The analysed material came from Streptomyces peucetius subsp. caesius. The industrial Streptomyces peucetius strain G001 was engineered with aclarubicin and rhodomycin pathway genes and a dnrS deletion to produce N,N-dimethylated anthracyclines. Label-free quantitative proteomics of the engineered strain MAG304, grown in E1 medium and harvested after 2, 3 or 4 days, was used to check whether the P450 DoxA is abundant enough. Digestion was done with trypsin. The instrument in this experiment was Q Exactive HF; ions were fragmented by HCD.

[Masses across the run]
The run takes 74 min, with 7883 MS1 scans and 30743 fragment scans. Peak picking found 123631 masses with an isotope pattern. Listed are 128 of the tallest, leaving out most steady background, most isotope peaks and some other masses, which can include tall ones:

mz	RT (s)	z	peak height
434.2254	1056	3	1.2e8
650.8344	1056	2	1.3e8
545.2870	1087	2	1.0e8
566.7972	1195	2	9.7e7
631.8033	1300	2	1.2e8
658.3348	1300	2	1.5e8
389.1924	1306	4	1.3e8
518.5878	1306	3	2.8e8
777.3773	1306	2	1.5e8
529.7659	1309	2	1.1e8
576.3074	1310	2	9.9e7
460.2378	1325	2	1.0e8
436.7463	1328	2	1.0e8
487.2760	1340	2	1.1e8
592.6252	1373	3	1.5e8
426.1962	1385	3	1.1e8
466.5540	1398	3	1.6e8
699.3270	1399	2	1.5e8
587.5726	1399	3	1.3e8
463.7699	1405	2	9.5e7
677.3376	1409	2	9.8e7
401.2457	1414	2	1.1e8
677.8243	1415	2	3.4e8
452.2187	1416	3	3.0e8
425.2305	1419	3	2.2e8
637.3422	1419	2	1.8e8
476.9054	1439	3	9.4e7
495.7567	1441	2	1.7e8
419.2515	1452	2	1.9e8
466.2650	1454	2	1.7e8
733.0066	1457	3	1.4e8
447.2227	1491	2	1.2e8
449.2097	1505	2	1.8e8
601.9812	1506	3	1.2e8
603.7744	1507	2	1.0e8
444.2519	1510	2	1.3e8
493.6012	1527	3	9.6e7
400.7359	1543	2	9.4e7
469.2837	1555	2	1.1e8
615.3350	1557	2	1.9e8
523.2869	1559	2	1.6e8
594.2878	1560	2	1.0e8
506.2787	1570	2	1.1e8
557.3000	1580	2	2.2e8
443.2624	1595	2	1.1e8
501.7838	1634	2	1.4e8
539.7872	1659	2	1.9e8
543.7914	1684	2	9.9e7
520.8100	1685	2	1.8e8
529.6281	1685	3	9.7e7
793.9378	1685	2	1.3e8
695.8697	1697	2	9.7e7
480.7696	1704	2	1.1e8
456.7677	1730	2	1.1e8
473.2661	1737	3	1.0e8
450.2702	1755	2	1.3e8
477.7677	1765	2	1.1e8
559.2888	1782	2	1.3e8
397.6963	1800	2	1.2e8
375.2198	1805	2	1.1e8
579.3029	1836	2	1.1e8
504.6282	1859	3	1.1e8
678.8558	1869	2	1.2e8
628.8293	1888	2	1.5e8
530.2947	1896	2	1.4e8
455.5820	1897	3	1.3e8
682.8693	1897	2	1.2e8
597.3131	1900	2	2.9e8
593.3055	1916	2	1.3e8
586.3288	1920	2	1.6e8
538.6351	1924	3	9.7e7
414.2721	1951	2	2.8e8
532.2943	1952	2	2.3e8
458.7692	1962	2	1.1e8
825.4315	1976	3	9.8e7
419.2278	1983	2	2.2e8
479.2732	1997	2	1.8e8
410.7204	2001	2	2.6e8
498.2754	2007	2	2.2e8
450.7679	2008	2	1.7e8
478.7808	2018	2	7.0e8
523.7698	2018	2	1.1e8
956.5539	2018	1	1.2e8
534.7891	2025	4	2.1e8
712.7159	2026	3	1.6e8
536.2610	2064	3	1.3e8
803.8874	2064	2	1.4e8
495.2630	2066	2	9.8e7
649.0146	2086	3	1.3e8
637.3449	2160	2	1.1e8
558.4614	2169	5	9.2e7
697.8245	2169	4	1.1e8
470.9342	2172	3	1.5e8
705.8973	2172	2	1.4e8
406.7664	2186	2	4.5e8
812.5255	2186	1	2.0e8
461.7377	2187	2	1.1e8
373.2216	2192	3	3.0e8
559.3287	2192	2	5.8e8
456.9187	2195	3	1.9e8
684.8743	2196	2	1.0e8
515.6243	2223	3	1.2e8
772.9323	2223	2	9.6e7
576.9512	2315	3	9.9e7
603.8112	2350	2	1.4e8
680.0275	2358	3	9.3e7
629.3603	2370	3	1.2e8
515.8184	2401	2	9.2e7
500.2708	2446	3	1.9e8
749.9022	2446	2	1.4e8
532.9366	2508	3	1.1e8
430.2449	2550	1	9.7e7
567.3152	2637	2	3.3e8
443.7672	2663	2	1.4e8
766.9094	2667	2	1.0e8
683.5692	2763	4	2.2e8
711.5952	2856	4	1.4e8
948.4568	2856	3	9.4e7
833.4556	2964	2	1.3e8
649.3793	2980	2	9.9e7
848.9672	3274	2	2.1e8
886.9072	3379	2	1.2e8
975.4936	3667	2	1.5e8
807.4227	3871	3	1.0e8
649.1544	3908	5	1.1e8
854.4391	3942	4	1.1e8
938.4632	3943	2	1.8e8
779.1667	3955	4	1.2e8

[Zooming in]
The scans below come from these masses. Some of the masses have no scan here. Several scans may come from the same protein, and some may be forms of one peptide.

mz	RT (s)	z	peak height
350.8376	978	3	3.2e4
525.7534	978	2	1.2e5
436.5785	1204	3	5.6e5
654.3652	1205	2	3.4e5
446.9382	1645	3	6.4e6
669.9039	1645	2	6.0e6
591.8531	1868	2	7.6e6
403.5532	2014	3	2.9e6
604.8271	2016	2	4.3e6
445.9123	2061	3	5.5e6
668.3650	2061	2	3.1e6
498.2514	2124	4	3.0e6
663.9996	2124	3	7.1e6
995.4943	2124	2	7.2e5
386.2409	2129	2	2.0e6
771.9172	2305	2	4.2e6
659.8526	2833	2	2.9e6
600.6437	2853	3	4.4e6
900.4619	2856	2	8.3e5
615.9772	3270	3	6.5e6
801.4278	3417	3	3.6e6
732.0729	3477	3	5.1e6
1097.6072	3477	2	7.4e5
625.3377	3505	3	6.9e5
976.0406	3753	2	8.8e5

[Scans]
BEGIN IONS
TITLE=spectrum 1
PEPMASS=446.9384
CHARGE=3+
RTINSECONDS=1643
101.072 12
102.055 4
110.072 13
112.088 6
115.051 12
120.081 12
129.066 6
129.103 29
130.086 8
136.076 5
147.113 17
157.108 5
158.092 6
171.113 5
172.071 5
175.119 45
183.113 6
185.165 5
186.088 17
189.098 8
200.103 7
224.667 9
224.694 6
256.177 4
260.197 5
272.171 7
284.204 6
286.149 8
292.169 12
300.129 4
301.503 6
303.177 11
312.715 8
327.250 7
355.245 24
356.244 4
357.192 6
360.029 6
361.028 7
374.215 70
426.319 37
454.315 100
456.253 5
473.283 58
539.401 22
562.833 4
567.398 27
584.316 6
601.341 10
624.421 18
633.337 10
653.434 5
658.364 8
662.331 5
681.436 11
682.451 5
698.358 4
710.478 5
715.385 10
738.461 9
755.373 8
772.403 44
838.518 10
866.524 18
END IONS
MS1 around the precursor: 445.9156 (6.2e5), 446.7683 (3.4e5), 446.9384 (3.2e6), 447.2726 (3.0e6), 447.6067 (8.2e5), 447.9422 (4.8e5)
Peptide: RVVVIGGGQVAQR (very likely, 85%); RVVVLGGGQVAQR (long shot, 15%)
These differ only by I and L, which have the same mass.
From: Uroporphyrinogen-III C-methyltransferase (cobA, A0ABY6I2D4)
Interpreted peaks (top candidate): 175.119 y1, 303.177 y2, 374.215 y3, 473.283 y4, 601.341 y5, 658.364 y6, 715.385 y7, 772.403 y8, 256.177 b2, 355.245 b3, 454.315 b4, 567.398 b5, 284.204 b5++, 624.421 b6, 312.715 b6++, 681.436 b7, 738.461 b8, 866.524 b9, 157.108 y1-H2O, 158.092 y1-NH3, 286.149 y2-NH3, 357.192 y3-NH3, 456.253 y4-NH3, 584.316 y5-NH3, 698.358 y7-NH3, 755.373 y8-NH3, 120.081 b2-NH3++, 327.250 a3, 426.319 a4, 539.401 a5, 115.051 int(GG), 171.113 int(IG), 172.071 int(GGG), 186.088 int(GQ), 200.103 int(AQ), 300.129 int(GGGQ), 101.072 Q immonium, 112.088 R-NH3 immonium

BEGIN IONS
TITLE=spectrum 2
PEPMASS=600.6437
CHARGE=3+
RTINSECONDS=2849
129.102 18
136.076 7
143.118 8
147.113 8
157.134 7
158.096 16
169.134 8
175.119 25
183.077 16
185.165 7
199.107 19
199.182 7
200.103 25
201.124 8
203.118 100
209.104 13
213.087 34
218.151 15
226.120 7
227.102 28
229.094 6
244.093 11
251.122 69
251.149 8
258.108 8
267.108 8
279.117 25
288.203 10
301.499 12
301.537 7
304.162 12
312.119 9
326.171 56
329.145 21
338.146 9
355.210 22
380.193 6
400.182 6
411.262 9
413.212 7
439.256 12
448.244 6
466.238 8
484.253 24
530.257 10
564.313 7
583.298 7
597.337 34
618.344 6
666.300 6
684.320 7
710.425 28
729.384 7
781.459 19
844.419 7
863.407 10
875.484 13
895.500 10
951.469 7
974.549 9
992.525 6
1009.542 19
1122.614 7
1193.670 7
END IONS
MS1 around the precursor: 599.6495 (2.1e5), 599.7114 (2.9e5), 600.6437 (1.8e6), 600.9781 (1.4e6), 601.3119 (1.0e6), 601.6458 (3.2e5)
Peptide: FMAQEAINNALIEHAK (near certain, 99%)
From: Uroporphyrinogen-III C-methyltransferase (cobA, A0ABY6I2D4)
Interpreted peaks: 147.113 y1, 218.151 y2, 355.210 y3, 484.253 y4, 597.337 y5, 710.425 y6, 781.459 y7, 895.500 y8, 1009.542 y9, 1193.670 y11, 279.117 b2, 129.102 y1-H2O, 201.124 y2-NH3, 466.238 y4-H2O, 992.525 y9-NH3, 251.122 a2, 329.145 int(AQE), 338.146 int(EHA), 380.193 int(IEH), 400.182 int(AQEA), 413.212 int(AINN)

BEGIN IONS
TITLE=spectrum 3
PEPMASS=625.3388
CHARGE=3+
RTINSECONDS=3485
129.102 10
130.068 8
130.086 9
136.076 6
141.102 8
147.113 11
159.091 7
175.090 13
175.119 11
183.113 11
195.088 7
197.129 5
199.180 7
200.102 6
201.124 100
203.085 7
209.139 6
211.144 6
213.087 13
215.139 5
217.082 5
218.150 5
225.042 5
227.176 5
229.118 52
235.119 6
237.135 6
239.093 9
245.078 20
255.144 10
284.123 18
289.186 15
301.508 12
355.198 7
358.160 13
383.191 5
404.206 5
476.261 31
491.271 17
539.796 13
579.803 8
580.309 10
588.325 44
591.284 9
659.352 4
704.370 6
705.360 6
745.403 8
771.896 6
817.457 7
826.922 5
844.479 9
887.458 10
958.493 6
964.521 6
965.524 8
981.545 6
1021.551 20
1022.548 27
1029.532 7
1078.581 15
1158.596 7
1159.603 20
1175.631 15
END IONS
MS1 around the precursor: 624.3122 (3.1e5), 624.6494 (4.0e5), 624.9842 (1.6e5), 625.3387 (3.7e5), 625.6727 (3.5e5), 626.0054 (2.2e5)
Peptide: DLLDELPPHVEVIDAAK (near certain, 99%)
From: Uroporphyrinogen-III C-methyltransferase (cobA, A0ABY6I2D4)
Interpreted peaks: 147.113 y1, 218.150 y2, 289.186 y3, 745.403 y7, 844.479 y8, 981.545 y9, 491.271 y9++, 1078.581 y10, 539.796 y10++, 1175.631 y11, 588.325 y11++, 229.118 b2, 129.102 y1-H2O, 130.086 y1-NH3, 964.521 y9-NH3, 1158.596 y11-NH3, 579.803 y11-NH3++, 201.124 a2, 199.180 int(LL-CO), 209.139 int(HV-CO), 211.144 int(LP), 217.082 int(DE-CO), 227.176 int(LL), 235.119 int(PH), 237.135 int(HV), 245.078 int(DE), 358.160 int(LDE), 659.352 int(PPHVEV), 580.309 y11-NH3++ iso1

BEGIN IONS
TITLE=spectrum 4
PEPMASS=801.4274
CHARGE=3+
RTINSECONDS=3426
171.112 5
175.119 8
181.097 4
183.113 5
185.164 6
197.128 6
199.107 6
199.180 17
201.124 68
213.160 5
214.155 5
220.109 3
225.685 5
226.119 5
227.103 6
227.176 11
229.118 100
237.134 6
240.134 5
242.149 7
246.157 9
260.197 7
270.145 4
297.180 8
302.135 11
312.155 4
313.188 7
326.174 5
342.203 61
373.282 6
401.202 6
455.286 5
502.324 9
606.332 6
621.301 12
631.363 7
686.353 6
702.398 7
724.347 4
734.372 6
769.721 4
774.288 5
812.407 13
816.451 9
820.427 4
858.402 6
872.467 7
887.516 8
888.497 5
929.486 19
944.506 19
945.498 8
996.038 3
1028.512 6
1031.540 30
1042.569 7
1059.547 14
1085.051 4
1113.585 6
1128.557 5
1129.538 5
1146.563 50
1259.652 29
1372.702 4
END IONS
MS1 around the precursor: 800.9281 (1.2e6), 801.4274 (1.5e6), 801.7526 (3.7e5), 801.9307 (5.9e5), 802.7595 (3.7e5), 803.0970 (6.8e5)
Peptide: LKLDGDGDAYLLVGLGDAGSGAPAR picked at isotope +1 (toss-up, 55%)
Interpreted peaks: 175.119 y1, 246.157 y2, 686.353 y8, 401.202 y9++, 858.402 y10, 1028.512 y12

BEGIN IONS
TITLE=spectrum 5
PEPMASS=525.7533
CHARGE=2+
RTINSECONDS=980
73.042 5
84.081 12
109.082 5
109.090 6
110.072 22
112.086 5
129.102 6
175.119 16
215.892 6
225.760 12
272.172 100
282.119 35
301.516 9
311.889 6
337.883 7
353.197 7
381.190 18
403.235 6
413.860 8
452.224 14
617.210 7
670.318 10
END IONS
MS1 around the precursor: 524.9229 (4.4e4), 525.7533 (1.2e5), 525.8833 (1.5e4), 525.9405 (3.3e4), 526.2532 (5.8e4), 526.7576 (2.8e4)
Peptide: SGHVAPDDPR (near certain, 99%)
From: Uroporphyrinogen-III C-methyltransferase (cobA, A0ABY6I2D4)
Interpreted peaks: 175.119 y1, 272.172 y2, 670.318 y6, 282.119 b3, 381.190 b4, 452.224 b5, 110.072 H immonium, 112.086 R-NH3 immonium

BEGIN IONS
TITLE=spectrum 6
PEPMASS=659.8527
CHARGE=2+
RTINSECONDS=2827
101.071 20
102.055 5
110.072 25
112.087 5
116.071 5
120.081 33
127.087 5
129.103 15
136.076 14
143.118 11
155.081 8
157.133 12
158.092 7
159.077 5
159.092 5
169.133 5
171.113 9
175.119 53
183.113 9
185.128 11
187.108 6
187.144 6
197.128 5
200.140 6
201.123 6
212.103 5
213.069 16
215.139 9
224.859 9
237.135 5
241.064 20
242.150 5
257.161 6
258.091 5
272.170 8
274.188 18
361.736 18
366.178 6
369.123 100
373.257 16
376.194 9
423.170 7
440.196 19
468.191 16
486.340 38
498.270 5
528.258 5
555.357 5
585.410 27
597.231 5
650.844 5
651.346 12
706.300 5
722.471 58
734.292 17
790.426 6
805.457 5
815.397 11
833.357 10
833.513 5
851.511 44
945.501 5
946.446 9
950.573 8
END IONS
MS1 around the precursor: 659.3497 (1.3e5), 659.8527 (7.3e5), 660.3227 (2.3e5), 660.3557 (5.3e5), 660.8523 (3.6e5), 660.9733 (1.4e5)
Peptide: C[+39.9949]PQVEHVLVVR (likely, 75%)
Interpreted peaks: 175.119 y1, 274.188 y2, 373.257 y3, 486.340 y4, 585.410 y5, 722.471 y6, 361.736 y6++, 851.511 y7, 950.573 y8, 241.064 b2, 369.123 b3, 468.191 b4, 597.231 b5, 734.292 b6, 833.357 b7, 946.446 b8, 158.092 y1-NH3, 257.161 y2-NH3, 213.069 a2, 440.196 a4, 706.300 a6, 650.844 prec-H2O++, 237.135 int(HV), 366.178 int(VEH), 101.071 Q immonium, 102.055 E immonium, 110.072 H immonium, 112.087 R-NH3 immonium

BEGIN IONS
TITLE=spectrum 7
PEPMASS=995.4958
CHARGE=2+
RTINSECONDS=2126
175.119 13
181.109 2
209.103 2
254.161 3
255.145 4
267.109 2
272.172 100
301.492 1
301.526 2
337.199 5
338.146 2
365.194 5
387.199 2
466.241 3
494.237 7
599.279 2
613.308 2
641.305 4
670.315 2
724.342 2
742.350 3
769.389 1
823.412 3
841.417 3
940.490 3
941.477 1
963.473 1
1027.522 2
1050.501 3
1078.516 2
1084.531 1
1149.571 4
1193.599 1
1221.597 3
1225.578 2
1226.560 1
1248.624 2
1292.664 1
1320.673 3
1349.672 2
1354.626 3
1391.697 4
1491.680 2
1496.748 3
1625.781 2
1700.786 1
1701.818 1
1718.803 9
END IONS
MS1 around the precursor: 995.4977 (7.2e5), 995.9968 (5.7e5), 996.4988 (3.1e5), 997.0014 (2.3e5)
Against scan 5, the neutral mass is about 939.49 Da heavier. Shared peaks include scan 5's y1, y2 and y6. Moved by the same mass: scan 5's b3 to 1221.597 (b12 here), b4 to 1320.673 (b13 here), b5 to 1391.697 (b14 here).
Peptide: GVAHEFTVVSGHVAPDDPR (near certain, 99%)
From: Uroporphyrinogen-III C-methyltransferase (cobA, A0ABY6I2D4)
Interpreted peaks: 175.119 y1, 272.172 y2, 387.199 y3, 599.279 y5, 670.315 y6, 769.389 y7, 963.473 y9, 1050.501 y10, 1149.571 y11, 1248.624 y12, 1349.672 y13, 1496.748 y14, 1625.781 y15, 365.194 b4, 494.237 b5, 641.305 b6, 742.350 b7, 841.417 b8, 940.490 b9, 1027.522 b10, 1084.531 b11, 1221.597 b12, 1320.673 b13, 1391.697 b14, 1718.803 b17, 254.161 y2-H2O, 255.145 y2-NH3, 724.342 b7-H2O, 823.412 b8-H2O, 1700.786 b17-H2O, 337.199 a4, 466.241 a5, 613.308 a6, 181.109 int(AH-CO), 209.103 int(AH), 267.109 int(HE), 338.146 int(AHE)

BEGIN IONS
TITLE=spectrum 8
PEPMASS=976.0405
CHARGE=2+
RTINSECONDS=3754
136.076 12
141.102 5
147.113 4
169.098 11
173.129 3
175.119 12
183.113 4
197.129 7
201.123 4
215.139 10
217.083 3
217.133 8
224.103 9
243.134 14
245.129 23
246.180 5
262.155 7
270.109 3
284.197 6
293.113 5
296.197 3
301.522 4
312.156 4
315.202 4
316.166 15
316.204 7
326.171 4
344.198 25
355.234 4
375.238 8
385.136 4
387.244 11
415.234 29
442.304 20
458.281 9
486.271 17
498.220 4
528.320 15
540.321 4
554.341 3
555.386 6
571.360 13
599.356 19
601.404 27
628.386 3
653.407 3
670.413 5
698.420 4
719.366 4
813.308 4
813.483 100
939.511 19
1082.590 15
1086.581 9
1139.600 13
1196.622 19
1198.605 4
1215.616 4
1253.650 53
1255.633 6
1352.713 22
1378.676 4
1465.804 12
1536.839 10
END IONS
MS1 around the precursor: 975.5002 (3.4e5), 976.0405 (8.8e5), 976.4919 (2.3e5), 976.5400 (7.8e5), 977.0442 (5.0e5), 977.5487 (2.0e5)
Peptide: APFVALVGGGPGDPDLITVR (near certain, 99%)
From: Uroporphyrinogen-III C-methyltransferase (cobA, A0ABY6I2D4)
Interpreted peaks: 175.119 y1, 375.238 y3, 601.404 y5, 813.483 y7, 1082.590 y10, 1139.600 y11, 1196.622 y12, 1253.650 y13, 1352.713 y14, 1465.804 y15, 1536.839 y16, 169.098 b2, 316.166 b3, 415.234 b4, 486.271 b5, 599.356 b6, 698.420 b7, 141.102 a2, 571.360 a6, 173.129 int(TV-CO), 183.113 int(TV-H2O), 197.129 int(IT-H2O), 201.123 int(TV), 215.139 int(IT), 217.133 int(PF-CO), 245.129 int(PF), 270.109 int(PGD), 284.197 int(VAL), 326.171 int(PDL), 344.198 int(PFV), 385.136 int(GDPD), 528.320 int(PFVAL)
Likely also present: ELLSEYEFPGDDLPVVK (2+), giving 147.113 y1, 243.134 b2, 246.180 y2, 442.304 y4, 555.386 y5, 670.413 y6, 939.511 y9, 1086.581 y10

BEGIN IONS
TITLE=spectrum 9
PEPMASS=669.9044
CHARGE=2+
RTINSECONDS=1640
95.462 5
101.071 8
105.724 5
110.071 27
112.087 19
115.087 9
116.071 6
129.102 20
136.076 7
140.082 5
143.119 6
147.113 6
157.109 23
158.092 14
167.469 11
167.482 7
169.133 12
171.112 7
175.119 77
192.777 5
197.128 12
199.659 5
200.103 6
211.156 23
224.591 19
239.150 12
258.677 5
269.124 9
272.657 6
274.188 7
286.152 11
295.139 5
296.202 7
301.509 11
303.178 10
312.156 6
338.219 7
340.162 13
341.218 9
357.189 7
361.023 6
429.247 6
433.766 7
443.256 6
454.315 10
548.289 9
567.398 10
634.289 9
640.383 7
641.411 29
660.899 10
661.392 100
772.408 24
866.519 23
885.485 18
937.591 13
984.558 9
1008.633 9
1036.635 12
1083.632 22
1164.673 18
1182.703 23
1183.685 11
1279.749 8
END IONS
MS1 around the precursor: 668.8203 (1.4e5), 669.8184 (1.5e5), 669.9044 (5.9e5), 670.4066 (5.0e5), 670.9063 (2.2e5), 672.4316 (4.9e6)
Same neutral mass as scan 1, at another charge and at about the same time. Recurring here: scan 1's b4, b5, b9, y1, y2 and y8.
Peptide: RVVVIGGGQVAQR (very likely, 85%); RVVVLGGGQVAQR (long shot, 15%)
These differ only by I and L, which have the same mass.
From: Uroporphyrinogen-III C-methyltransferase (cobA, A0ABY6I2D4)
Interpreted peaks (top candidate): 175.119 y1, 303.178 y2, 772.408 y8, 885.485 y9, 443.256 y9++, 984.558 y10, 1083.632 y11, 1182.703 y12, 454.315 b4, 567.398 b5, 341.218 b7++, 866.519 b9, 433.766 b9++, 1036.635 b11, 1164.673 b12, 157.109 y1-H2O, 158.092 y1-NH3, 286.152 y2-NH3, 357.189 y3-NH3, 239.150 b2-NH3, 338.219 b3-NH3, 1008.633 a11, 660.899 prec-H2O++, 661.392 prec-NH3++, 143.119 int(IG-CO), 171.112 int(IG), 200.103 int(AQ), 101.071 Q immonium, 112.087 R-NH3 immonium

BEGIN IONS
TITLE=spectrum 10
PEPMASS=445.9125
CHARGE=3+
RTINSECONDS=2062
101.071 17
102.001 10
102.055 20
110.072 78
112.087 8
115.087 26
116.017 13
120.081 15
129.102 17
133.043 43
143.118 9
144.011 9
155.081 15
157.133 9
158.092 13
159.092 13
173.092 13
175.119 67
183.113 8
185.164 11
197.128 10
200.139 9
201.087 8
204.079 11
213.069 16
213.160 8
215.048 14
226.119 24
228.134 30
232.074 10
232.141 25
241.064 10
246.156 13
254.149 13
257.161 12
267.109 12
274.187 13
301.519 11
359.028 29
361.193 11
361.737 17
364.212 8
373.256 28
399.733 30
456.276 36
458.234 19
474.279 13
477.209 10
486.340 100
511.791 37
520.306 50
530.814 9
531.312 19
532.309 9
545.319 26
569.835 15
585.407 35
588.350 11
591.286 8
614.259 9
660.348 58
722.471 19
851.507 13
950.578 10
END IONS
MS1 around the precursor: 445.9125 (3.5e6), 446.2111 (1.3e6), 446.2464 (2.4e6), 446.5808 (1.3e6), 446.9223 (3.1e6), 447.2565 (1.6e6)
Peptide: C[+57.0215]PQVEHVLVVR (near certain, 99%)
Interpreted peaks: 175.119 y1, 274.187 y2, 373.256 y3, 486.340 y4, 585.407 y5, 722.471 y6, 361.737 y6++, 851.507 y7, 950.578 y8, 588.350 y10++, 614.259 b5, 158.092 y1-NH3, 257.161 y2-NH3, 530.814 y9-H2O++, 531.312 y9-NH3++, 133.043 a1, 591.286 int(PQVEH), 101.071 Q immonium, 102.055 E immonium, 110.072 H immonium, 112.087 R-NH3 immonium

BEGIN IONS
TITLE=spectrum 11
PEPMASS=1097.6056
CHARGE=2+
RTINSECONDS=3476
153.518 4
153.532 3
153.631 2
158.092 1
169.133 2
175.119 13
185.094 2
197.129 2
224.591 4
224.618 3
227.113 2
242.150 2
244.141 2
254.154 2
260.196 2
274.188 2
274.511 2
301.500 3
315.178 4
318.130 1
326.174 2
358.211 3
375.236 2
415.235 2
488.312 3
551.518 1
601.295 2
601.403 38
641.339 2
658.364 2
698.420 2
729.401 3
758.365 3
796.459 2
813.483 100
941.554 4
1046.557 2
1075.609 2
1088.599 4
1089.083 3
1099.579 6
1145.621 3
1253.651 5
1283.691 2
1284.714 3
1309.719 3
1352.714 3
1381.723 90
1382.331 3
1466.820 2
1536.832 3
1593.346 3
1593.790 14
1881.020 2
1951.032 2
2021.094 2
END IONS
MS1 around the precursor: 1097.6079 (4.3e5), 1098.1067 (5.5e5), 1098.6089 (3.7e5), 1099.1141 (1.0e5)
Relative to scan 8, the neutral mass is about 243.13 Da heavier. The peaks in common include scan 8's y1, y3, y5, y7, y13, y14 and y16. Moved by the same mass: scan 8's b4 to 658.364 (b6 here), b5 to 729.401 (b7 here), b7 to 941.554 (b9 here).
Peptide: SRAPFVALVGGGPGDPDLITVR (near certain, 99%)
From: Uroporphyrinogen-III C-methyltransferase (cobA, A0ABY6I2D4)
Interpreted peaks: 175.119 y1, 274.188 y2, 375.236 y3, 488.312 y4, 601.403 y5, 813.483 y7, 1253.651 y13, 1352.714 y14, 1536.832 y16, 1951.032 y20, 244.141 b2, 315.178 b3, 658.364 b6, 729.401 b7, 941.554 b9, 1381.723 b15, 1593.790 b17, 158.092 y1-NH3, 358.211 y3-NH3, 698.420 y6-H2O, 796.459 y7-NH3, 227.113 b2-NH3, 641.339 b6-NH3, 1088.599 prec-H2O++, 1089.083 prec-NH3++, 415.235 int(APFV)

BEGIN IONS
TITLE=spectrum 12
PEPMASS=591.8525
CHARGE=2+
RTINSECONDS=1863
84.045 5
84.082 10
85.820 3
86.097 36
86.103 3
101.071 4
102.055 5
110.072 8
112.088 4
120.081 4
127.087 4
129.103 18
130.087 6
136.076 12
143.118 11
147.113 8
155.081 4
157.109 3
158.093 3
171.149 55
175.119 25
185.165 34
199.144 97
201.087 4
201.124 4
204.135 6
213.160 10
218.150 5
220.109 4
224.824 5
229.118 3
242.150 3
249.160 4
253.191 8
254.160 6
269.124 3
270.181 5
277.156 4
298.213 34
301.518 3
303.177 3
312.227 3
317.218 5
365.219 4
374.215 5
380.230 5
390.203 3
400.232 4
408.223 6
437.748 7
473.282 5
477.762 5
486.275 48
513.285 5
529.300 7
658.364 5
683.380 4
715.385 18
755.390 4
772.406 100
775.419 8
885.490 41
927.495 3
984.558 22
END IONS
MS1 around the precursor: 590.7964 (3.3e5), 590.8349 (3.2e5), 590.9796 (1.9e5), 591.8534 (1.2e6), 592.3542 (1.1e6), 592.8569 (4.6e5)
Compared with scan 1, the neutral mass is about 156.10 Da lighter. Recurring here: that scan's y1, y2, y3, y4, y6, y7 and y8. Shifted by that mass: that scan's b3 to 199.144 (b2 here), b4 to 298.213 (b3 here).
Peptide: VVVIGGGQVAQR (very likely, 85%); VVVLGGGQVAQR (long shot, 15%)
These differ only by I and L, which have the same mass.
From: Uroporphyrinogen-III C-methyltransferase (cobA, A0ABY6I2D4)
Interpreted peaks (top candidate): 175.119 y1, 303.177 y2, 374.215 y3, 473.282 y4, 658.364 y6, 715.385 y7, 772.406 y8, 885.490 y9, 984.558 y10, 199.144 b2, 298.213 b3, 157.109 y1-H2O, 158.093 y1-NH3, 171.149 a2, 185.165 int(VI-CO), 213.160 int(VI), 270.181 int(VIG), 312.227 int(VVI), 84.045 Q-NH3 immonium, 86.097 L/I immonium, 101.071 Q immonium, 112.088 R-NH3 immonium

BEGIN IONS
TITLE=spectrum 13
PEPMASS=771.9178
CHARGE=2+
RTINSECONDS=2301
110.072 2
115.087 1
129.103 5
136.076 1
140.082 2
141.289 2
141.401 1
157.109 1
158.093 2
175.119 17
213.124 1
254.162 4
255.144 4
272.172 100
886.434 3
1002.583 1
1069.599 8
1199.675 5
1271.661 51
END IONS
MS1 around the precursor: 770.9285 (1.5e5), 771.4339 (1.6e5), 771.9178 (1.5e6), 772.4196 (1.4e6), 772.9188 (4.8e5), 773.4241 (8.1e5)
Peptide: SDGVTVAVLTGRDPR (toss-up, 60%)
From: Uroporphyrinogen-III C-methyltransferase (cobA, A0ABY6I2D4), if the peptide is right
Interpreted peaks: 175.119 y1, 272.172 y2, 1271.661 b13, 157.109 y1-H2O, 158.093 y1-NH3, 254.162 y2-H2O, 255.144 y2-NH3

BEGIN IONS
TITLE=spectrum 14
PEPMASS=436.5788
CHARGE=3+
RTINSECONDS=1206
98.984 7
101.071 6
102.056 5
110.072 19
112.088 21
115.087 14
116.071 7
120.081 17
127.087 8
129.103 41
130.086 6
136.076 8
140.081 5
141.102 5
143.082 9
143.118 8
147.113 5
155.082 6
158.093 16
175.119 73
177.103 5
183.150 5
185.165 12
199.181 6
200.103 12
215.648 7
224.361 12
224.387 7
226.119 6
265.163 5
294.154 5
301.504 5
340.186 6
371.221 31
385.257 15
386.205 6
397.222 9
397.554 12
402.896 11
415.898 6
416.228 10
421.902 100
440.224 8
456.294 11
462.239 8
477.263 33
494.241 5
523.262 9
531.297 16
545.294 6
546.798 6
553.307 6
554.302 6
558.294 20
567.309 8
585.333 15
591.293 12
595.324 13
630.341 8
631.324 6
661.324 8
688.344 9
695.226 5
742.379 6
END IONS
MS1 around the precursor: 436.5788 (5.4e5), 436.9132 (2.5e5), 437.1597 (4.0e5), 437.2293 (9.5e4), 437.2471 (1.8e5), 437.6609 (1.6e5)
Peptide: TPRPDREAPLR (near certain, 99%)
Interpreted peaks: 175.119 y1, 385.257 y3, 456.294 y4, 585.333 y5, 371.221 y6++, 477.263 y8++, 402.896 y10+++, 462.239 b8++, 567.309 b10++, 158.093 y1-NH3, 546.798 y9-NH3++, 595.324 y10-NH3++, 102.056 E immonium, 112.088 R-NH3 immonium

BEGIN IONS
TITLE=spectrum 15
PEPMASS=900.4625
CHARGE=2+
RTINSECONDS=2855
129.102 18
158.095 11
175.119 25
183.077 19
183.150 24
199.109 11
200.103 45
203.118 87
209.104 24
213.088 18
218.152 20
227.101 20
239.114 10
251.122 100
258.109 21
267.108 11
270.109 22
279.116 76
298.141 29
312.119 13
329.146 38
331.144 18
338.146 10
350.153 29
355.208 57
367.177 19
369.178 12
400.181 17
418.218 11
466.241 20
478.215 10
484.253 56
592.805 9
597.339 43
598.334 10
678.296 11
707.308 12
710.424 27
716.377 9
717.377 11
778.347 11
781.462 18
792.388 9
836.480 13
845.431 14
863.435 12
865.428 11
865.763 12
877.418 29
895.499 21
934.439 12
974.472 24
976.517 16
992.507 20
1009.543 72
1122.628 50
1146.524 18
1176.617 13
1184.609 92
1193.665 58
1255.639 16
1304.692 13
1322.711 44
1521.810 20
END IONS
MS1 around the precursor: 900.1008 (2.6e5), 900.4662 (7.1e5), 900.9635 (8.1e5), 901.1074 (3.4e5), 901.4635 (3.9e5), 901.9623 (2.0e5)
The same neutral mass as scan 2, at another charge and at about the same time. Recurring here: scan 2's y3, y4, y5, y6, y7, y8, y9 and y11.
Peptide: FMAQEAINNALIEHAK (near certain, 99%)
From: Uroporphyrinogen-III C-methyltransferase (cobA, A0ABY6I2D4)
Interpreted peaks: 218.152 y2, 355.208 y3, 484.253 y4, 597.339 y5, 710.424 y6, 781.462 y7, 895.499 y8, 1009.543 y9, 1122.628 y10, 1193.665 y11, 1322.711 y12, 1521.810 y14, 279.116 b2, 350.153 b3, 478.215 b4, 678.296 b6, 129.102 y1-H2O, 466.241 y4-H2O, 992.507 y9-NH3, 1304.692 y12-H2O, 717.377 y13-NH3++, 251.122 a2, 200.103 int(AQ), 209.104 int(HA), 239.114 int(EH-CO), 258.109 int(QE), 267.108 int(EH), 329.146 int(AQE), 331.144 int(MAQ), 338.146 int(EHA), 400.181 int(AQEA)

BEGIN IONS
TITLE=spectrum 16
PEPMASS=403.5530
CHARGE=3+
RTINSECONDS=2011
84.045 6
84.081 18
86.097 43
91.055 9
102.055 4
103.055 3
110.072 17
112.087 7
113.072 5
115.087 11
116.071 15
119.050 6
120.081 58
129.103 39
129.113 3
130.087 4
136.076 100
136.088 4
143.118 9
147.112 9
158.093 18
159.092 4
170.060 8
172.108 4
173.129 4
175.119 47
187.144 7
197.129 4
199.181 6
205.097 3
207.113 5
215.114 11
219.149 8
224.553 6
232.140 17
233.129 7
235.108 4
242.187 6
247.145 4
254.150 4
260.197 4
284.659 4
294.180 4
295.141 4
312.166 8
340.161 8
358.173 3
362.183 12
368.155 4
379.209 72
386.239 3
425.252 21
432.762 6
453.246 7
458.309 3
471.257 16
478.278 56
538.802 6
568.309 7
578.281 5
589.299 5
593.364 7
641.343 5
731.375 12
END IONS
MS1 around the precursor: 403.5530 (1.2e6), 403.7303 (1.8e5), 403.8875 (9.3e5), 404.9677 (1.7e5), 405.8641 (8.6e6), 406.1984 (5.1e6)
Peptide: LKGGDPYVFGR (very likely, 95%)
From: Uroporphyrinogen-III C-methyltransferase (cobA, A0ABY6I2D4)
Interpreted peaks: 175.119 y1, 232.140 y2, 379.209 y3, 478.278 y4, 641.343 y5, 242.187 b2, 471.257 b5, 568.309 b6, 284.659 b6++, 731.375 b7, 158.093 y1-NH3, 215.114 y2-NH3, 362.183 y3-NH3, 453.246 b5-H2O, 205.097 int(FG), 219.149 int(VF-CO), 247.145 int(VF), 358.173 int(KGGD), 84.081 K-NH3 immonium, 86.097 L/I immonium, 112.087 R-NH3 immonium, 120.081 F immonium, 129.113 R immonium, 136.076 Y immonium

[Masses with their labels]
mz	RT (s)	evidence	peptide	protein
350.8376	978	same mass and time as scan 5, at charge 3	SGHVAPDDPR	cobA
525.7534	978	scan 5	SGHVAPDDPR	cobA
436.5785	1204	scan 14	TPRPDREAPLR	-
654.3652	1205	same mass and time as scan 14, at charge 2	TPRPDREAPLR	-
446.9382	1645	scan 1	RVVVIGGGQVAQR	cobA
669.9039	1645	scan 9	RVVVIGGGQVAQR	cobA
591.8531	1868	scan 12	VVVIGGGQVAQR	cobA
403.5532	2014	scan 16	LKGGDPYVFGR	cobA
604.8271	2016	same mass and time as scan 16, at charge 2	LKGGDPYVFGR	cobA
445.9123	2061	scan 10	C[+57.0215]PQVEHVLVVR	-
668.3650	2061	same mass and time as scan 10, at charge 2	C[+57.0215]PQVEHVLVVR	-
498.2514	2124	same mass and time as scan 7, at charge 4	GVAHEFTVVSGHVAPDDPR	cobA
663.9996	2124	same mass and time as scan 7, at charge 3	GVAHEFTVVSGHVAPDDPR	cobA
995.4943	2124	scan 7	GVAHEFTVVSGHVAPDDPR	cobA
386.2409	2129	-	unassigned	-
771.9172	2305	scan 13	SDGVTVAVLTGRDPR (uncertain)	cobA, if the peptide is right
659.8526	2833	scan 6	C[+39.9949]PQVEHVLVVR (uncertain)	-
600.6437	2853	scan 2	FMAQEAINNALIEHAK	cobA
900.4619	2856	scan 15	FMAQEAINNALIEHAK	cobA
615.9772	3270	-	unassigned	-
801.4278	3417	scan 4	LKLDGDGDAYLLVGLGDAGSGAPAR picked at isotope +1 (uncertain)	-
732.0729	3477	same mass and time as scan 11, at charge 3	SRAPFVALVGGGPGDPDLITVR	cobA
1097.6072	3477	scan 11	SRAPFVALVGGGPGDPDLITVR	cobA
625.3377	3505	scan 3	DLLDELPPHVEVIDAAK	cobA
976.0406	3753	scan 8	APFVALVGGGPGDPDLITVR	cobA

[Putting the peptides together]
- Scans 1, 2, 3, 5, 7, 8, 9, 11, 12, 15 and 16: 9 peptides of Uroporphyrinogen-III C-methyltransferase (cobA, A0ABY6I2D4). These scans cover residues 23-35, 167-188, 208-224, 230-245, 253-263 and 302-320 of its 410 residues. Scan 13 may belong here too.